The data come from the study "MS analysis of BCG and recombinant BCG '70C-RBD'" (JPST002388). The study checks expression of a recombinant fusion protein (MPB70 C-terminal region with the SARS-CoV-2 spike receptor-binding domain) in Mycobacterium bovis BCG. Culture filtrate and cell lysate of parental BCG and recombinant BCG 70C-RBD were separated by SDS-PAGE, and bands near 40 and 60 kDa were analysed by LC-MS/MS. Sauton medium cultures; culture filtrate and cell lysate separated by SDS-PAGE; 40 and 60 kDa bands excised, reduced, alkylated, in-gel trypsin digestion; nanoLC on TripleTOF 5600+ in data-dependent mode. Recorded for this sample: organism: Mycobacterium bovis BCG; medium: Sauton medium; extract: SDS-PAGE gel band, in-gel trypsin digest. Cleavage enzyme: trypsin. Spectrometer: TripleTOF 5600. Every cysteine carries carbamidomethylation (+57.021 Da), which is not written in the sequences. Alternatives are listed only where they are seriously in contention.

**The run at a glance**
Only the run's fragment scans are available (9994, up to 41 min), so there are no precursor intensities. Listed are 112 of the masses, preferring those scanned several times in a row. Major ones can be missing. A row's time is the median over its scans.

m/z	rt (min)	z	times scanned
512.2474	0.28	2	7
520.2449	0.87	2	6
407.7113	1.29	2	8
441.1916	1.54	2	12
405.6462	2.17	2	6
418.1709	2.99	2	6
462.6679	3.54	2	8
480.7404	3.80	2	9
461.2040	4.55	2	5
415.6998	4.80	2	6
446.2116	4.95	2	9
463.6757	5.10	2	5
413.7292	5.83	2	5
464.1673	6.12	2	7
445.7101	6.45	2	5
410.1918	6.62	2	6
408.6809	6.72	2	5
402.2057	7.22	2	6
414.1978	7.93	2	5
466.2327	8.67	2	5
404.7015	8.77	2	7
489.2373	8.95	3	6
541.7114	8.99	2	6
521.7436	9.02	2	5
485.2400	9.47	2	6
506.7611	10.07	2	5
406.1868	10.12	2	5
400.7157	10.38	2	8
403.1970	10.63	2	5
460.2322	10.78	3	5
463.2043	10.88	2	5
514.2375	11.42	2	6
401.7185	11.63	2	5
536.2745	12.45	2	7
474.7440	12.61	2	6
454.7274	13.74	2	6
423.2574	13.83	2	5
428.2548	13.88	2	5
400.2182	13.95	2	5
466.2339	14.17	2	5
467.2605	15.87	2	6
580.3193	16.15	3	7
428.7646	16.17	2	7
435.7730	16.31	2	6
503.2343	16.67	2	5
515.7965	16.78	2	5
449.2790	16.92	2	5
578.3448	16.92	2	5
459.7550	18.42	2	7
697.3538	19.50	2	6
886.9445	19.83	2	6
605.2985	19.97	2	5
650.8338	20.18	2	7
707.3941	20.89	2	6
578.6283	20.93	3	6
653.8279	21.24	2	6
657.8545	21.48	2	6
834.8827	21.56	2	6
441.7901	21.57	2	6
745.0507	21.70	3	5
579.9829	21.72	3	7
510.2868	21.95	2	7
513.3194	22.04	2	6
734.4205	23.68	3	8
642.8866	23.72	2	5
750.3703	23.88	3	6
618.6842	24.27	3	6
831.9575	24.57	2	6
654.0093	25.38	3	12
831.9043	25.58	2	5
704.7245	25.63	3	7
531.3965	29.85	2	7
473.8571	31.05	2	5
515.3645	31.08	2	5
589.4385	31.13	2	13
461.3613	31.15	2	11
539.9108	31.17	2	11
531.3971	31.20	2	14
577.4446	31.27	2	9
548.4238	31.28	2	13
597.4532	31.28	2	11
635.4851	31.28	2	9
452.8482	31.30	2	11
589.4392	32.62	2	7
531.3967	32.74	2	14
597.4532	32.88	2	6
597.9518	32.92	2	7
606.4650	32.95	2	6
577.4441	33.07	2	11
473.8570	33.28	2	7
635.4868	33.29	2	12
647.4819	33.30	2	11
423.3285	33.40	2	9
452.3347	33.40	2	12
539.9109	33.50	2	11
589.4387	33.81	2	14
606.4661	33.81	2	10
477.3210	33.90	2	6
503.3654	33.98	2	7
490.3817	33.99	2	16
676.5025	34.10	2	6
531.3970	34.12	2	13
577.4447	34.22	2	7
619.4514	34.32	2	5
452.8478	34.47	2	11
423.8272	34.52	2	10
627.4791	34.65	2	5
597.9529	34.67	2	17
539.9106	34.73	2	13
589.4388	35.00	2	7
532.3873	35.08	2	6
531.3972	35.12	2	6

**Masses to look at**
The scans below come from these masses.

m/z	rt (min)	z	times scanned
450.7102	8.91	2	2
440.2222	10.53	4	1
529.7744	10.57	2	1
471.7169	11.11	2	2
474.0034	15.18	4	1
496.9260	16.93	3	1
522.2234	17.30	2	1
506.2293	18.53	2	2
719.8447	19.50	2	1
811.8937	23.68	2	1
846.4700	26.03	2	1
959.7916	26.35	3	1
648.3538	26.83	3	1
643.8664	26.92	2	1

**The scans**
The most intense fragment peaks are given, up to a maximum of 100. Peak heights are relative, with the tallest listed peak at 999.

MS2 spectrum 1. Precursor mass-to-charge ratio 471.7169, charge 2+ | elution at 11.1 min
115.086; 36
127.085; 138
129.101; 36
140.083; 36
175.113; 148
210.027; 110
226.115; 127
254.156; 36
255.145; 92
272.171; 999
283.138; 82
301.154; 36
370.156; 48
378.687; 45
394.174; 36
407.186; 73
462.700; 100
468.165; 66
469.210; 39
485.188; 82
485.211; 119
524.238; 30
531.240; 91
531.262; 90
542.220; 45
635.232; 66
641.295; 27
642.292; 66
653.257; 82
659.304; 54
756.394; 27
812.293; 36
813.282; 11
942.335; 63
Peaks accounted for:
mz,ion
175.113,y1+
226.115,int. PQ
255.145,y2-NH3+
272.171,y2+
283.138,int. GPQ
378.687,y7++
394.174,b4-H2O+
407.186,y8++
462.700,precursor-H2O++
469.210,b5+
531.262,y5+
641.295,y6-H2O+
642.292,y6-NH3+
653.257,b7-H2O+
659.304,y6+
756.394,y7+
First choice: (ac)-SGPQGSDPR (0.99)

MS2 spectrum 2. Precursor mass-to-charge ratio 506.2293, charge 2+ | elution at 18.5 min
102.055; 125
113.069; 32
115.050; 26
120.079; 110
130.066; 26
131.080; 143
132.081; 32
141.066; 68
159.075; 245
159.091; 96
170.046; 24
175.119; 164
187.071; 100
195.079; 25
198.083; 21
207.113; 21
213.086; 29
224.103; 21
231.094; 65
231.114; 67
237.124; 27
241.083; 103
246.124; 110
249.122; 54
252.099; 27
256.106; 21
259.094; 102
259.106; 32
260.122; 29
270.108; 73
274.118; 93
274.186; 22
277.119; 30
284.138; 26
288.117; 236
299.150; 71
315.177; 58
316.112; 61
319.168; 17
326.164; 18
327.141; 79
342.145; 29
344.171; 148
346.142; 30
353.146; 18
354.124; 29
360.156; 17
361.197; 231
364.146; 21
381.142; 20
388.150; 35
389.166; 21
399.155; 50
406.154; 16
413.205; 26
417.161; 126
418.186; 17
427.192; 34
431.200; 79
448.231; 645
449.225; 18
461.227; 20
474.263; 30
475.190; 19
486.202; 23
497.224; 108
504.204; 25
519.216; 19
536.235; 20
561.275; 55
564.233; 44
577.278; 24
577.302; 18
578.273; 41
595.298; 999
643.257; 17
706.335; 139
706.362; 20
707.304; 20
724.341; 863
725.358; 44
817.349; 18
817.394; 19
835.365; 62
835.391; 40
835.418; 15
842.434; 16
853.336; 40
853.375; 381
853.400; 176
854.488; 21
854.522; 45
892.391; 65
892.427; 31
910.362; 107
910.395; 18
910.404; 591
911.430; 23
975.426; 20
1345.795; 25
Peaks accounted for:
mz,ion
102.055,imm(E)
120.079,imm(F)
131.080,a2+
132.081,a2+ isotope
141.066,b2-H2O+
159.075,b2+
159.091,imm(W)
175.119,y1+
187.071,int. GE
231.094,int. EE-CO
241.083,int. EE-H2O
246.124,int. SW-CO
249.122,int. EF-CO
256.106,int. SW-H2O
259.094,int. EE
259.106,int. EF-H2O
260.122,a3+
270.108,b3-H2O+
274.118,int. SW
277.119,int. EF
288.117,b3+
316.112,int. GEE
344.171,y2-NH3+
346.142,int. EFS-H2O
361.197,y2+
364.146,int. EFS
388.150,int. EEF-H2O
389.166,a4+
399.155,b4-H2O+
406.154,int. EEF
417.161,b4+
418.186,y6-H2O++
427.192,y6++
431.200,y3-NH3+
448.231,y3+
497.224,precursor-H2O++
536.235,a5+
564.233,b5+
577.278,y4-H2O+
578.273,y4-NH3+
595.298,y4+
706.335,y5-H2O+
707.304,y5-NH3+
724.341,y5+
835.365,y6-H2O+
853.375,y6+
892.391,y7-H2O+
910.404,y7+
First choice: TGEEFSWR (0.99)

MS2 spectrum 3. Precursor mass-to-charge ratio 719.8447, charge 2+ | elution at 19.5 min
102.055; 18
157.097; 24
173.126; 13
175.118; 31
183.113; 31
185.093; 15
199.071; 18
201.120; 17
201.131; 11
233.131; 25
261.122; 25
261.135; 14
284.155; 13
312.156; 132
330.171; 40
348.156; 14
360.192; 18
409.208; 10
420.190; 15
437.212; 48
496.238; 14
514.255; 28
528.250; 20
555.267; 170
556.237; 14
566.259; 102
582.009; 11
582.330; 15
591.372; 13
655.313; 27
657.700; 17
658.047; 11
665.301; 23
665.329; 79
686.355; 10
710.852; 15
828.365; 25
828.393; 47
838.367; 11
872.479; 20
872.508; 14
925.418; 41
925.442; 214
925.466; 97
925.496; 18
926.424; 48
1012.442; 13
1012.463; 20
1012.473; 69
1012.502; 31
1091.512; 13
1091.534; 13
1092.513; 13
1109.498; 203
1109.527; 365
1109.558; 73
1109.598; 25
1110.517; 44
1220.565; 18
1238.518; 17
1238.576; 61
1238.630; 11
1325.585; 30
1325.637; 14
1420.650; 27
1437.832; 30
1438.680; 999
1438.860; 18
Peaks accounted for:
mz,ion
102.055,imm(E)
157.097,int. PS-CO
173.126,a2+
175.118,y1+
183.113,b2-H2O+
185.093,int. PS
201.120,b2+
233.131,int. PY-CO
261.122,int. PY
312.156,b3-H2O+
330.171,b3+
348.156,int. SPY
360.192,int. PYV
409.208,b4-H2O+
420.190,y3-NH3+
437.212,y3+
496.238,b5-H2O+
514.255,b5+
555.267,y9++
566.259,y4+
665.329,y5+
710.852,precursor-H2O++
828.393,y6+
925.442,y7+
1012.473,y8+
1091.512,y9-H2O+
1092.513,y9-NH3+
1109.527,y9+
1110.517,y9+ isotope
1220.565,y10-H2O+
1238.576,y10+
1325.585,y11+
1438.680,precursor+
First choice: LSEPSPYVEFDR (0.99)

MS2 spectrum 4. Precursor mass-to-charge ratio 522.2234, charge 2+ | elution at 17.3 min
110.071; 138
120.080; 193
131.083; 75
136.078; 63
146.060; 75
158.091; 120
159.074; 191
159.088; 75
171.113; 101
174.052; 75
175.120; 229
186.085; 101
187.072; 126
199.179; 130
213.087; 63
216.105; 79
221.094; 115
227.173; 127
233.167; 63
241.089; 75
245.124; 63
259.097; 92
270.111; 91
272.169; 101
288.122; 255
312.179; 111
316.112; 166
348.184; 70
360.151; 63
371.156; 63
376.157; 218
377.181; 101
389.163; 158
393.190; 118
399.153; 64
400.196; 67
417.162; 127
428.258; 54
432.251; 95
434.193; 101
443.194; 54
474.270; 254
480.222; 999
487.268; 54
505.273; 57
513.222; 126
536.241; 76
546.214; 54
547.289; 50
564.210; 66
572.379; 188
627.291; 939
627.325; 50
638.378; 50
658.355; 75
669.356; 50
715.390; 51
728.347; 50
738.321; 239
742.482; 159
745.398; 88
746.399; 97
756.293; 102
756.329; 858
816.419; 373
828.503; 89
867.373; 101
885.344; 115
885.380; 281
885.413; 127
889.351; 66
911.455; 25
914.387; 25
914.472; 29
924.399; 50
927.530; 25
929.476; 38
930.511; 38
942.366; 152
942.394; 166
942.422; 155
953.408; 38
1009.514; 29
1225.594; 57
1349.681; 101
Against scan 2, this peptide measures about 31.99 Da heavier. Recurring here: scan 2's b2+, b3+, b4+ and y1+. Moved by the same mass: that scan's y2+ to 393.190, y3+ to 480.222, y4+ to 627.291, y5+ to 756.329, y6+ to 885.380.
Peaks accounted for:
mz,ion
120.080,imm(F)
131.083,a2+
158.091,y1-NH3+
159.074,b2+
175.120,y1+
187.072,int. GE
259.097,int. EE
270.111,b3-H2O+
288.122,b3+
316.112,int. GEE
376.157,y2-NH3+
389.163,a4+
393.190,y2+
399.153,b4-H2O+
417.162,b4+
434.193,y6-H2O++
443.194,y6++
480.222,y3+
513.222,precursor-H2O++
546.214,b5-H2O+
627.291,y4+
738.321,y5-H2O+
756.329,y5+
867.373,y6-H2O+
885.380,y6+
924.399,y7-H2O+
942.394,y7+
First choice: TGEEFSW(diox)R (0.90)

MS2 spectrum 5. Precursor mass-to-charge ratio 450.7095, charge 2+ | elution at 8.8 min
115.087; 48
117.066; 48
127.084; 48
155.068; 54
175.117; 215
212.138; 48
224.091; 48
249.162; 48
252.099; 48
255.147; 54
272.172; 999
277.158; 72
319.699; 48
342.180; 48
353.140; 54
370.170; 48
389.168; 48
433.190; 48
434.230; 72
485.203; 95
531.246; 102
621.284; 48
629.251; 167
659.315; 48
Against scan 1, the neutral mass is about 42.01 Da lighter. Shared peaks include that scan's y1+, y2+ and y6+.
Peaks accounted for:
mz,ion
117.066,a2+
175.117,y1+
255.147,y2-NH3+
272.172,y2+
342.180,a4+
353.140,b4-NH3+
370.170,b4+
485.203,int. PQGSD
531.246,y5+
629.251,b7+
659.315,y6+
First choice: SGPQGSDPR (0.99)

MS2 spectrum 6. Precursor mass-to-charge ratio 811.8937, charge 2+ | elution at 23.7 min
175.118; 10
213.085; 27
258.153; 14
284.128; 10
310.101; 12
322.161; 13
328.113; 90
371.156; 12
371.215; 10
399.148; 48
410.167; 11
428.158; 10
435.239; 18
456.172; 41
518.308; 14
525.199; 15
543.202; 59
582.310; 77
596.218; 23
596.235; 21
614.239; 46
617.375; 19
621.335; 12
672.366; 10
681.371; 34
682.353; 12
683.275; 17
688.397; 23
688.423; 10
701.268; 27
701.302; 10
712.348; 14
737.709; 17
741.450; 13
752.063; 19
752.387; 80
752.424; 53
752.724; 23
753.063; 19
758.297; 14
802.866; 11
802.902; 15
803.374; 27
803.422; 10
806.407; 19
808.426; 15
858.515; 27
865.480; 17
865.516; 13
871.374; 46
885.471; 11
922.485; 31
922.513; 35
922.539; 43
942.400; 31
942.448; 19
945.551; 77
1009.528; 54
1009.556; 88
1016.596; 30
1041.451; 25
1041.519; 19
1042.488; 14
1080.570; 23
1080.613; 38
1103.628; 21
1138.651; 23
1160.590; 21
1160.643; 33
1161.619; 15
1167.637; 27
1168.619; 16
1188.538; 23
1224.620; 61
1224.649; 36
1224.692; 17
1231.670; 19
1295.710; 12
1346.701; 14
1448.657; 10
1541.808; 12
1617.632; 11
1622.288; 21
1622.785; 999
Peaks accounted for:
mz,ion
175.118,y1+
213.085,b2+
258.153,y2-CH4SO+
310.101,b3-H2O+
322.161,y2+
328.113,b3+
371.156,a4+
399.148,b4+
435.239,y3+
456.172,b5+
518.308,y4-CH4SO+
525.199,b6-H2O+
543.202,b6+
582.310,y4+
596.235,b7-H2O+
614.239,b7+
617.375,y5-CH4SO+
681.371,y5+
683.275,b8-H2O+
701.268,b8+
752.424,y6+
758.297,b9+
802.902,precursor-H2O++
803.374,precursor-NH3++
858.515,y8-CH4SO+
865.480,y7+
871.374,b10+
922.513,y8+
942.400,b11+
945.551,y9-CH4SO+
1009.556,y9+
1016.596,y10-CH4SO+
1041.451,b12+
1080.570,y10+
1103.628,y11-CH4SO+
1160.643,y12-CH4SO+
1167.637,y11+
1188.538,b13+
1224.649,y12+
1231.670,y13-CH4SO+
1295.710,y13+
1346.701,y14-CH4SO+
1448.657,b15+
1622.785,precursor+
First choice: DPDAGSASGLAVFLM(ox)R (0.98)

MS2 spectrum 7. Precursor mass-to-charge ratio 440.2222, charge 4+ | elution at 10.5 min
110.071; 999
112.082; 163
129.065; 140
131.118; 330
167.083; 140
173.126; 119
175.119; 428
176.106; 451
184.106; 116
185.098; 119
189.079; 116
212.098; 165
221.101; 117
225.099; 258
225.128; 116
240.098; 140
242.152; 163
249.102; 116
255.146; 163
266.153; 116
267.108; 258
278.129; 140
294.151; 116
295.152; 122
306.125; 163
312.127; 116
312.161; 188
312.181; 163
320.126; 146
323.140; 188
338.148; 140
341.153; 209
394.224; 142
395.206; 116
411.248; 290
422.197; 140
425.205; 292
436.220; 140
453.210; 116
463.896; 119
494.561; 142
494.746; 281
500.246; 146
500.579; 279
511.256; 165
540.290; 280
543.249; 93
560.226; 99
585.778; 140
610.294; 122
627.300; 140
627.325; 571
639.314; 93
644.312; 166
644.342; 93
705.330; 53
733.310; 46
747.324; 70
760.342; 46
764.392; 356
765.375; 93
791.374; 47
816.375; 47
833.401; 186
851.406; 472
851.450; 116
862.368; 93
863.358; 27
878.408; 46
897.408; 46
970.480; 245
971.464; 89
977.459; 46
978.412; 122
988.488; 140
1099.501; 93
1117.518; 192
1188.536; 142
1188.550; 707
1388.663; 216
Peaks accounted for:
mz,ion
110.071,imm(H)
175.119,y1+
225.099,int. HS
225.128,b2-NH3+
242.152,b2+
249.102,int. EH-H2O
267.108,int. EH
295.152,y2-NH3+
312.127,int. SHS
312.181,y2+
338.148,int. AEH
394.224,y3-NH3+
411.248,y3+
453.210,int. HSEV
494.746,y8++
540.290,y4+
585.778,y10-H2O++
610.294,y5-NH3+
627.325,y5+
644.312,y11++
764.392,y6+
833.401,y7-H2O+
851.406,y7+
970.480,y8-H2O+
971.464,y8-NH3+
977.459,b9-NH3+
988.488,y8+
1099.501,y9-H2O+
1117.518,y9+
1188.550,y10+
1388.663,y12+
First choice: LQQTVAEHSHSEVHR (0.99)

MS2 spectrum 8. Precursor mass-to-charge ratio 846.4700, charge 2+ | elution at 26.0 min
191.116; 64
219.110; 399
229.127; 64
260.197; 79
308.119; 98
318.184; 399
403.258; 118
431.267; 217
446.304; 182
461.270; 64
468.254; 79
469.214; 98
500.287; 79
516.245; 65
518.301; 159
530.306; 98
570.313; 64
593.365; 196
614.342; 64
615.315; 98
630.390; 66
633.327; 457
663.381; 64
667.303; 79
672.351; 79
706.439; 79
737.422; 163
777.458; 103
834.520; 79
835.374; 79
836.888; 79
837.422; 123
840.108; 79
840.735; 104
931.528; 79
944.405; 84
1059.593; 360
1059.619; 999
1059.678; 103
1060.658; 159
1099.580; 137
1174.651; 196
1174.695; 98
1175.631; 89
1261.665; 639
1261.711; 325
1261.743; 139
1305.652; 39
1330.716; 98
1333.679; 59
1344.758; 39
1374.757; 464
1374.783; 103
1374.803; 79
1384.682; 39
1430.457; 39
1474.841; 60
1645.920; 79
Peaks accounted for:
mz,ion
191.116,a2+
219.110,b2+
260.197,y2+
318.184,b3+
431.267,b4+
446.304,y4+
500.287,b5-H2O+
518.301,b5+
530.306,y10++
593.365,y5+
615.315,b6-H2O+
633.327,b6+
706.439,y6+
737.422,y14++
834.520,y8+
1059.619,y10+
1099.580,b11+
1174.651,y11+
1261.665,y12+
1333.679,b13+
1374.757,y13+
First choice: FAVLSDPQGAIFSVLK (0.99)

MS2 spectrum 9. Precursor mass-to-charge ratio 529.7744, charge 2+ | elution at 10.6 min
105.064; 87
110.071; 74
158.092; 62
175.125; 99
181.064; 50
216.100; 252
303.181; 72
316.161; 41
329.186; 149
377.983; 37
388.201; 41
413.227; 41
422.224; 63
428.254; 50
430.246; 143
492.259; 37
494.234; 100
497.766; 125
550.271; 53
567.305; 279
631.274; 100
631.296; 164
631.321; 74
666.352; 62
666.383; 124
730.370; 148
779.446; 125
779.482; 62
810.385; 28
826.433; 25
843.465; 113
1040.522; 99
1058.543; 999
Peaks accounted for:
mz,ion
110.071,imm(H)
158.092,y1-NH3+
175.125,y1+
216.100,b2+
316.161,y5++
329.186,b3+
413.227,y7-H2O++
422.224,y7++
428.254,b4+
430.246,y4-CH4SO+
494.234,y4+
567.305,y5-CH4SO+
631.296,y5+
666.352,b6+
666.383,y6-CH4SO+
730.370,y6+
826.433,y7-NH3+
843.465,y7+
1058.543,precursor+
First choice: SQLVHTM(ox)AR (0.99)

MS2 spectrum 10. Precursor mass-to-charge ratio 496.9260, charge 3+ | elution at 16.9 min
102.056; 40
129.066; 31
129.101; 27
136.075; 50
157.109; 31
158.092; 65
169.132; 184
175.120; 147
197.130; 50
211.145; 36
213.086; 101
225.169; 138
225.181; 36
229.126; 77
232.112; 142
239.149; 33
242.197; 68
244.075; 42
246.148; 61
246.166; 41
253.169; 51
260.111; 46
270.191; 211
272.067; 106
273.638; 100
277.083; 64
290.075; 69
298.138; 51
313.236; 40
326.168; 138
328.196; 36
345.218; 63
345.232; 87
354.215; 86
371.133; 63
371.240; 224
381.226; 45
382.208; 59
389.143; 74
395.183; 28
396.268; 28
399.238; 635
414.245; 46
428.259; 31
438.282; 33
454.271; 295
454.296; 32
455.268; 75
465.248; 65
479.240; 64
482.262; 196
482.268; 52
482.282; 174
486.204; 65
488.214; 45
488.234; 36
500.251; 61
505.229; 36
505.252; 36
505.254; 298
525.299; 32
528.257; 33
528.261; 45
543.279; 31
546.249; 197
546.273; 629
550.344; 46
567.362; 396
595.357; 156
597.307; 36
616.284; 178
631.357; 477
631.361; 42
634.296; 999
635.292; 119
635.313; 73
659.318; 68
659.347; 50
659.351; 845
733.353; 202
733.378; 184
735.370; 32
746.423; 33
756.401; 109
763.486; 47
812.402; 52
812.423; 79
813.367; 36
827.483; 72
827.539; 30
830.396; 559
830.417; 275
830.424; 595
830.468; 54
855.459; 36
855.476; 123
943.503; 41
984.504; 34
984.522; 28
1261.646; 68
Peaks accounted for:
mz,ion
102.056,imm(E)
157.109,y1-H2O+
158.092,y1-NH3+
169.132,int. PV-CO
175.120,y1+
197.130,int. PV
211.145,int. LP
229.126,y2-NH3+
242.197,a2+
246.148,y2+
253.169,b2-NH3+
270.191,b2+
272.067,int. EC-H2O
273.638,b4++
277.083,int. EM(ox)
290.075,int. EC
326.168,int. PVE
328.196,y3-NH3+
345.218,y3+
371.133,int. VEC-H2O
371.240,a3+
381.226,b3-H2O+
382.208,b3-NH3+
389.143,int. VEC
399.238,b3+
482.268,b4-CH4SO+
486.204,int. PVEC
488.214,int. VECV
488.234,y4-NH3+
505.254,y4+
528.261,b4-H2O+
546.273,b4+
595.357,b5-CH4SO+
616.284,y5-H2O+
631.357,a5+
634.296,y5+
635.292,y5+ isotope
659.351,b5+
733.378,y6+
756.401,b6+
812.402,y7-H2O+
813.367,y7-NH3+
827.483,a7+
830.417,y7+
855.476,b7+
943.503,y8+
984.522,b8+
First choice: RLEM(ox)LPVECVAR (0.99)

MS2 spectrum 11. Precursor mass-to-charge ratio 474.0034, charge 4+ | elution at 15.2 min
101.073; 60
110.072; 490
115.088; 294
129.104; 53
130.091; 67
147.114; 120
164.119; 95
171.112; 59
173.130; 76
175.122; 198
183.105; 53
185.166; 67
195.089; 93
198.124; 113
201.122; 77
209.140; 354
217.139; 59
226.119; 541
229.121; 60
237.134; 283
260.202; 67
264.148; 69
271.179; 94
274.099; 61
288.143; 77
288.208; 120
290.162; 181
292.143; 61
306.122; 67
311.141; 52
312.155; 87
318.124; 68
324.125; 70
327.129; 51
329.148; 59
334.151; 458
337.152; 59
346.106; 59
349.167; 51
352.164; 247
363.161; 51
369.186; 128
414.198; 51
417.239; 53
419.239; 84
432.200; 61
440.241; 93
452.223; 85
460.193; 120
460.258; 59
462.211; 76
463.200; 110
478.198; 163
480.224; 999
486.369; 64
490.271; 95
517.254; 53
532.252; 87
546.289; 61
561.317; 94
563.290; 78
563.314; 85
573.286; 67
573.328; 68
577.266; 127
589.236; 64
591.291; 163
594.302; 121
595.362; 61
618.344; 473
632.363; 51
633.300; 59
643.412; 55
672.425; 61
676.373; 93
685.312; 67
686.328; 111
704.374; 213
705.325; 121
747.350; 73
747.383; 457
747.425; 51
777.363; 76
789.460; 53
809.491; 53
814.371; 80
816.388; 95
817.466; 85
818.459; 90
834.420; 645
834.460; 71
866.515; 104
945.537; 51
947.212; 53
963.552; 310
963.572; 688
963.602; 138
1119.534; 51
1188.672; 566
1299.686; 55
Peaks accounted for:
mz,ion
101.073,imm(Q)
110.072,imm(H)
129.104,y1-H2O+
130.091,y1-NH3+
147.114,y1+
209.140,a2+
237.134,b2+
260.202,y2+
292.143,int. PGH
334.151,b3-H2O+
349.167,int. PGHG
352.164,b3+
452.223,a4+
462.211,b4-H2O+
463.200,b4-NH3+
480.224,b4+
486.369,y4+
517.254,int. PQPGH
577.266,b5+
591.291,int. PGHGEL
672.425,y6+
705.325,b6+
809.491,y7+
866.515,y8+
945.537,y9-H2O+
963.572,y9+
1188.672,y11+
1299.686,y12-NH3+
First choice: HVDQPQPQPGHGELLIK (0.99)

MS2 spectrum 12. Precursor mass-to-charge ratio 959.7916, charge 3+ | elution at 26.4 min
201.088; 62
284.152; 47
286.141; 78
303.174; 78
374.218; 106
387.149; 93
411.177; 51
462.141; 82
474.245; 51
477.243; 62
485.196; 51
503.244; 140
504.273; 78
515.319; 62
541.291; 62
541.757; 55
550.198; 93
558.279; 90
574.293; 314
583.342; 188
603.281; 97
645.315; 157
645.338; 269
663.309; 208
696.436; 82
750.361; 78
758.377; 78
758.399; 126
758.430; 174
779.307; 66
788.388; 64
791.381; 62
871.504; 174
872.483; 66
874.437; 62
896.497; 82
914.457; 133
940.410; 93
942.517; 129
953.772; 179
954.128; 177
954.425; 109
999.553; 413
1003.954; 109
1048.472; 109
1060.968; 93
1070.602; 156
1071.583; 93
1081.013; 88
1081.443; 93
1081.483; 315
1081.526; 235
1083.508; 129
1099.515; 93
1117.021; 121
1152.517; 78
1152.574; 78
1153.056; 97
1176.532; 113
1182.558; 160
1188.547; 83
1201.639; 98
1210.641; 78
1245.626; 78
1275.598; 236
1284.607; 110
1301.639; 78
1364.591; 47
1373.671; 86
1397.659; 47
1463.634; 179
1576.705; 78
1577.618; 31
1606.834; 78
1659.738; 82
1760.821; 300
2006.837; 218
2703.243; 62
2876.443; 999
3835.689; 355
Peaks accounted for:
mz,ion
286.141,y3-NH3+
303.174,y3+
374.218,y4+
462.141,int. WDC
503.244,y5+
574.293,y6+
645.338,y7+
758.430,y8+
871.504,y9+
942.517,y10+
953.772,precursor-H2O+++
954.128,precursor-NH3+++
999.553,y11+
1003.954,b18++
1048.472,b9+
1070.602,y12+
1117.021,b20++
1152.517,b21++
1176.532,b10+
1275.598,b11+
1284.607,y14-NH3+
1301.639,y14+
1373.671,y26-H2O++
1576.705,b13+
2006.837,b18+
2703.243,b26+
First choice: LDAYYEHGVQVWDCAAGALIAAEAGAR (0.99)

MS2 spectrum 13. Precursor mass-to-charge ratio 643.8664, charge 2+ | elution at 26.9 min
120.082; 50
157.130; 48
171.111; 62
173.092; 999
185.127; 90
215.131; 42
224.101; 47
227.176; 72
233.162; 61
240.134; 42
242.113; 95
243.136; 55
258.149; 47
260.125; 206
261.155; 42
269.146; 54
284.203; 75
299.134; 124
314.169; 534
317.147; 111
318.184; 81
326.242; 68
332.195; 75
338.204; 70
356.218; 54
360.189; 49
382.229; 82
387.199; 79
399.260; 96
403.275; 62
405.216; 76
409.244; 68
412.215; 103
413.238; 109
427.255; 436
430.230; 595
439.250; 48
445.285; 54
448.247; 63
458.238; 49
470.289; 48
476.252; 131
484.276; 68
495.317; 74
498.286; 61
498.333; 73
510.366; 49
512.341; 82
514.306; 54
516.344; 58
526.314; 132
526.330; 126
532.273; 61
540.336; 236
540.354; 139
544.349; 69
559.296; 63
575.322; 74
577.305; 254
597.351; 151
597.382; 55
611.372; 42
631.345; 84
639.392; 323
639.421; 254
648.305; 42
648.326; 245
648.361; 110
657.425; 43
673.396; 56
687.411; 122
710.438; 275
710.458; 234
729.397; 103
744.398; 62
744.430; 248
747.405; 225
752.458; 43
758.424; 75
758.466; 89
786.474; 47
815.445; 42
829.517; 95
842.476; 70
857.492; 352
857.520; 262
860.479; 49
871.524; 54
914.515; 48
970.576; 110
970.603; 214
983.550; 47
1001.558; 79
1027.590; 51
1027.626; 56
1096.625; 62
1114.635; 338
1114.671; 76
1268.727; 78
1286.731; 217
Peaks accounted for:
mz,ion
120.082,imm(F)
157.130,a2+
171.111,int. VA
173.092,y2+
185.127,b2+
227.176,int. LI
233.162,int. FI-CO
240.134,int. IGS-H2O
242.113,y3-H2O+
243.136,int. EL
258.149,int. IGS
260.125,y3+
261.155,int. FI
299.134,y4-H2O+
314.169,b3+
317.147,y4+
318.184,int. VAF
326.242,int. LIV
332.195,int. AFI
338.204,int. ELI-H2O
356.218,int. ELI
399.260,a4+
405.216,int. FIGS
409.244,b4-H2O+
412.215,y5-H2O+
427.255,b4+
430.230,y5+
512.341,a5+
540.336,b5+
559.296,y6-H2O+
577.305,y6+
639.421,b6+
648.326,y7+
710.438,b7+
729.397,y8-H2O+
747.405,y8+
829.517,a8+
842.476,y9-H2O+
857.520,b8+
860.479,y9+
970.603,b9+
1027.626,b10+
1096.625,b11-H2O+
1114.635,b11+
1286.731,precursor+
First choice: IAELIVAFIGSPG (0.90)

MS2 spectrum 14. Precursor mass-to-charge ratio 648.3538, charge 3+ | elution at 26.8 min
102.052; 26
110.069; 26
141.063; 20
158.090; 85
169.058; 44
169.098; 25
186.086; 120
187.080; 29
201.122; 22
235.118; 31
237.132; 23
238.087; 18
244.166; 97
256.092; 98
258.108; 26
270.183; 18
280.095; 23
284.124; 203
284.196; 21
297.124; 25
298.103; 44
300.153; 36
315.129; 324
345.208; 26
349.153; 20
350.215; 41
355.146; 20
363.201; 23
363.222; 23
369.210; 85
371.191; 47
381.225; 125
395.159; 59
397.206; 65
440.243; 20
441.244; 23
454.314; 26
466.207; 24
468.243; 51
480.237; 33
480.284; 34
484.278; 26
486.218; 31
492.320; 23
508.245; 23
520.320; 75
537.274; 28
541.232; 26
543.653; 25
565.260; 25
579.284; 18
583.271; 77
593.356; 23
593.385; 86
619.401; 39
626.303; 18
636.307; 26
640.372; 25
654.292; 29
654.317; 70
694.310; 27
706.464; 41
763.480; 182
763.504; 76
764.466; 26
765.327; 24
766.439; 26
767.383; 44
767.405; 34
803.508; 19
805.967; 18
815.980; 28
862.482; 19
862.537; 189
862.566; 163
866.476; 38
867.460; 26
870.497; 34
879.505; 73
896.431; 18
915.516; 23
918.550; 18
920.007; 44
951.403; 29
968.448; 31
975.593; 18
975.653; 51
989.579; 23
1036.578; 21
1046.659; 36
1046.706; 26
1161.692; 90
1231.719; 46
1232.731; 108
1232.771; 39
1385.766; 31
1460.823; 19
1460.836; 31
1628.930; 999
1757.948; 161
Peaks accounted for:
mz,ion
102.052,imm(E)
110.069,imm(H)
158.090,a2+
169.058,b2-NH3+
169.098,int. PA
186.086,b2+
235.118,int. HP
237.132,int. VH
244.166,y2+
258.108,int. ADA
270.183,int. IVG
284.124,int. PAD
284.196,int. AIV
297.124,b3-H2O+
298.103,b3-NH3+
300.153,int. ADI
315.129,b3+
345.208,y6-NH3++
350.215,int. IVH
371.191,int. ADIA
381.225,y3+
395.159,b4-NH3+
397.206,int. PADI
466.207,b5-NH3+
468.243,int. PADIA
480.284,y4+
543.653,y16+++
583.271,int. PADIAD
593.385,y5+
694.310,b7-NH3+
706.464,y6+
763.480,y7+
765.327,b8-NH3+
766.439,y15++
805.967,y16-H2O++
862.537,y8+
870.497,y17-H2O++
879.505,y17++
951.403,b10-NH3+
968.448,b10+
975.653,y9+
1046.659,y10+
1161.692,y11+
1232.731,y12+
1460.836,y14+
1628.930,y16+
1757.948,y17+
First choice: NAEPADIADAIVGLIVHPK (0.99)

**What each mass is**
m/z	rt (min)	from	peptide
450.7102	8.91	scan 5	SGPQGSDPR
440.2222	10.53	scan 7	LQQTVAEHSHSEVHR
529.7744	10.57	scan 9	SQLVHTM(ox)AR
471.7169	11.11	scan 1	(ac)-SGPQGSDPR
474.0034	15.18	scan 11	HVDQPQPQPGHGELLIK
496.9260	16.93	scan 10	RLEM(ox)LPVECVAR
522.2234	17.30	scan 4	TGEEFSW(diox)R
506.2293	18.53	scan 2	TGEEFSWR
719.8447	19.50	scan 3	LSEPSPYVEFDR
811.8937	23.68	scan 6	DPDAGSASGLAVFLM(ox)R
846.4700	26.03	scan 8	FAVLSDPQGAIFSVLK
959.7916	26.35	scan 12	LDAYYEHGVQVWDCAAGALIAAEAGAR
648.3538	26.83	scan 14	NAEPADIADAIVGLIVHPK
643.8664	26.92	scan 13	IAELIVAFIGSPG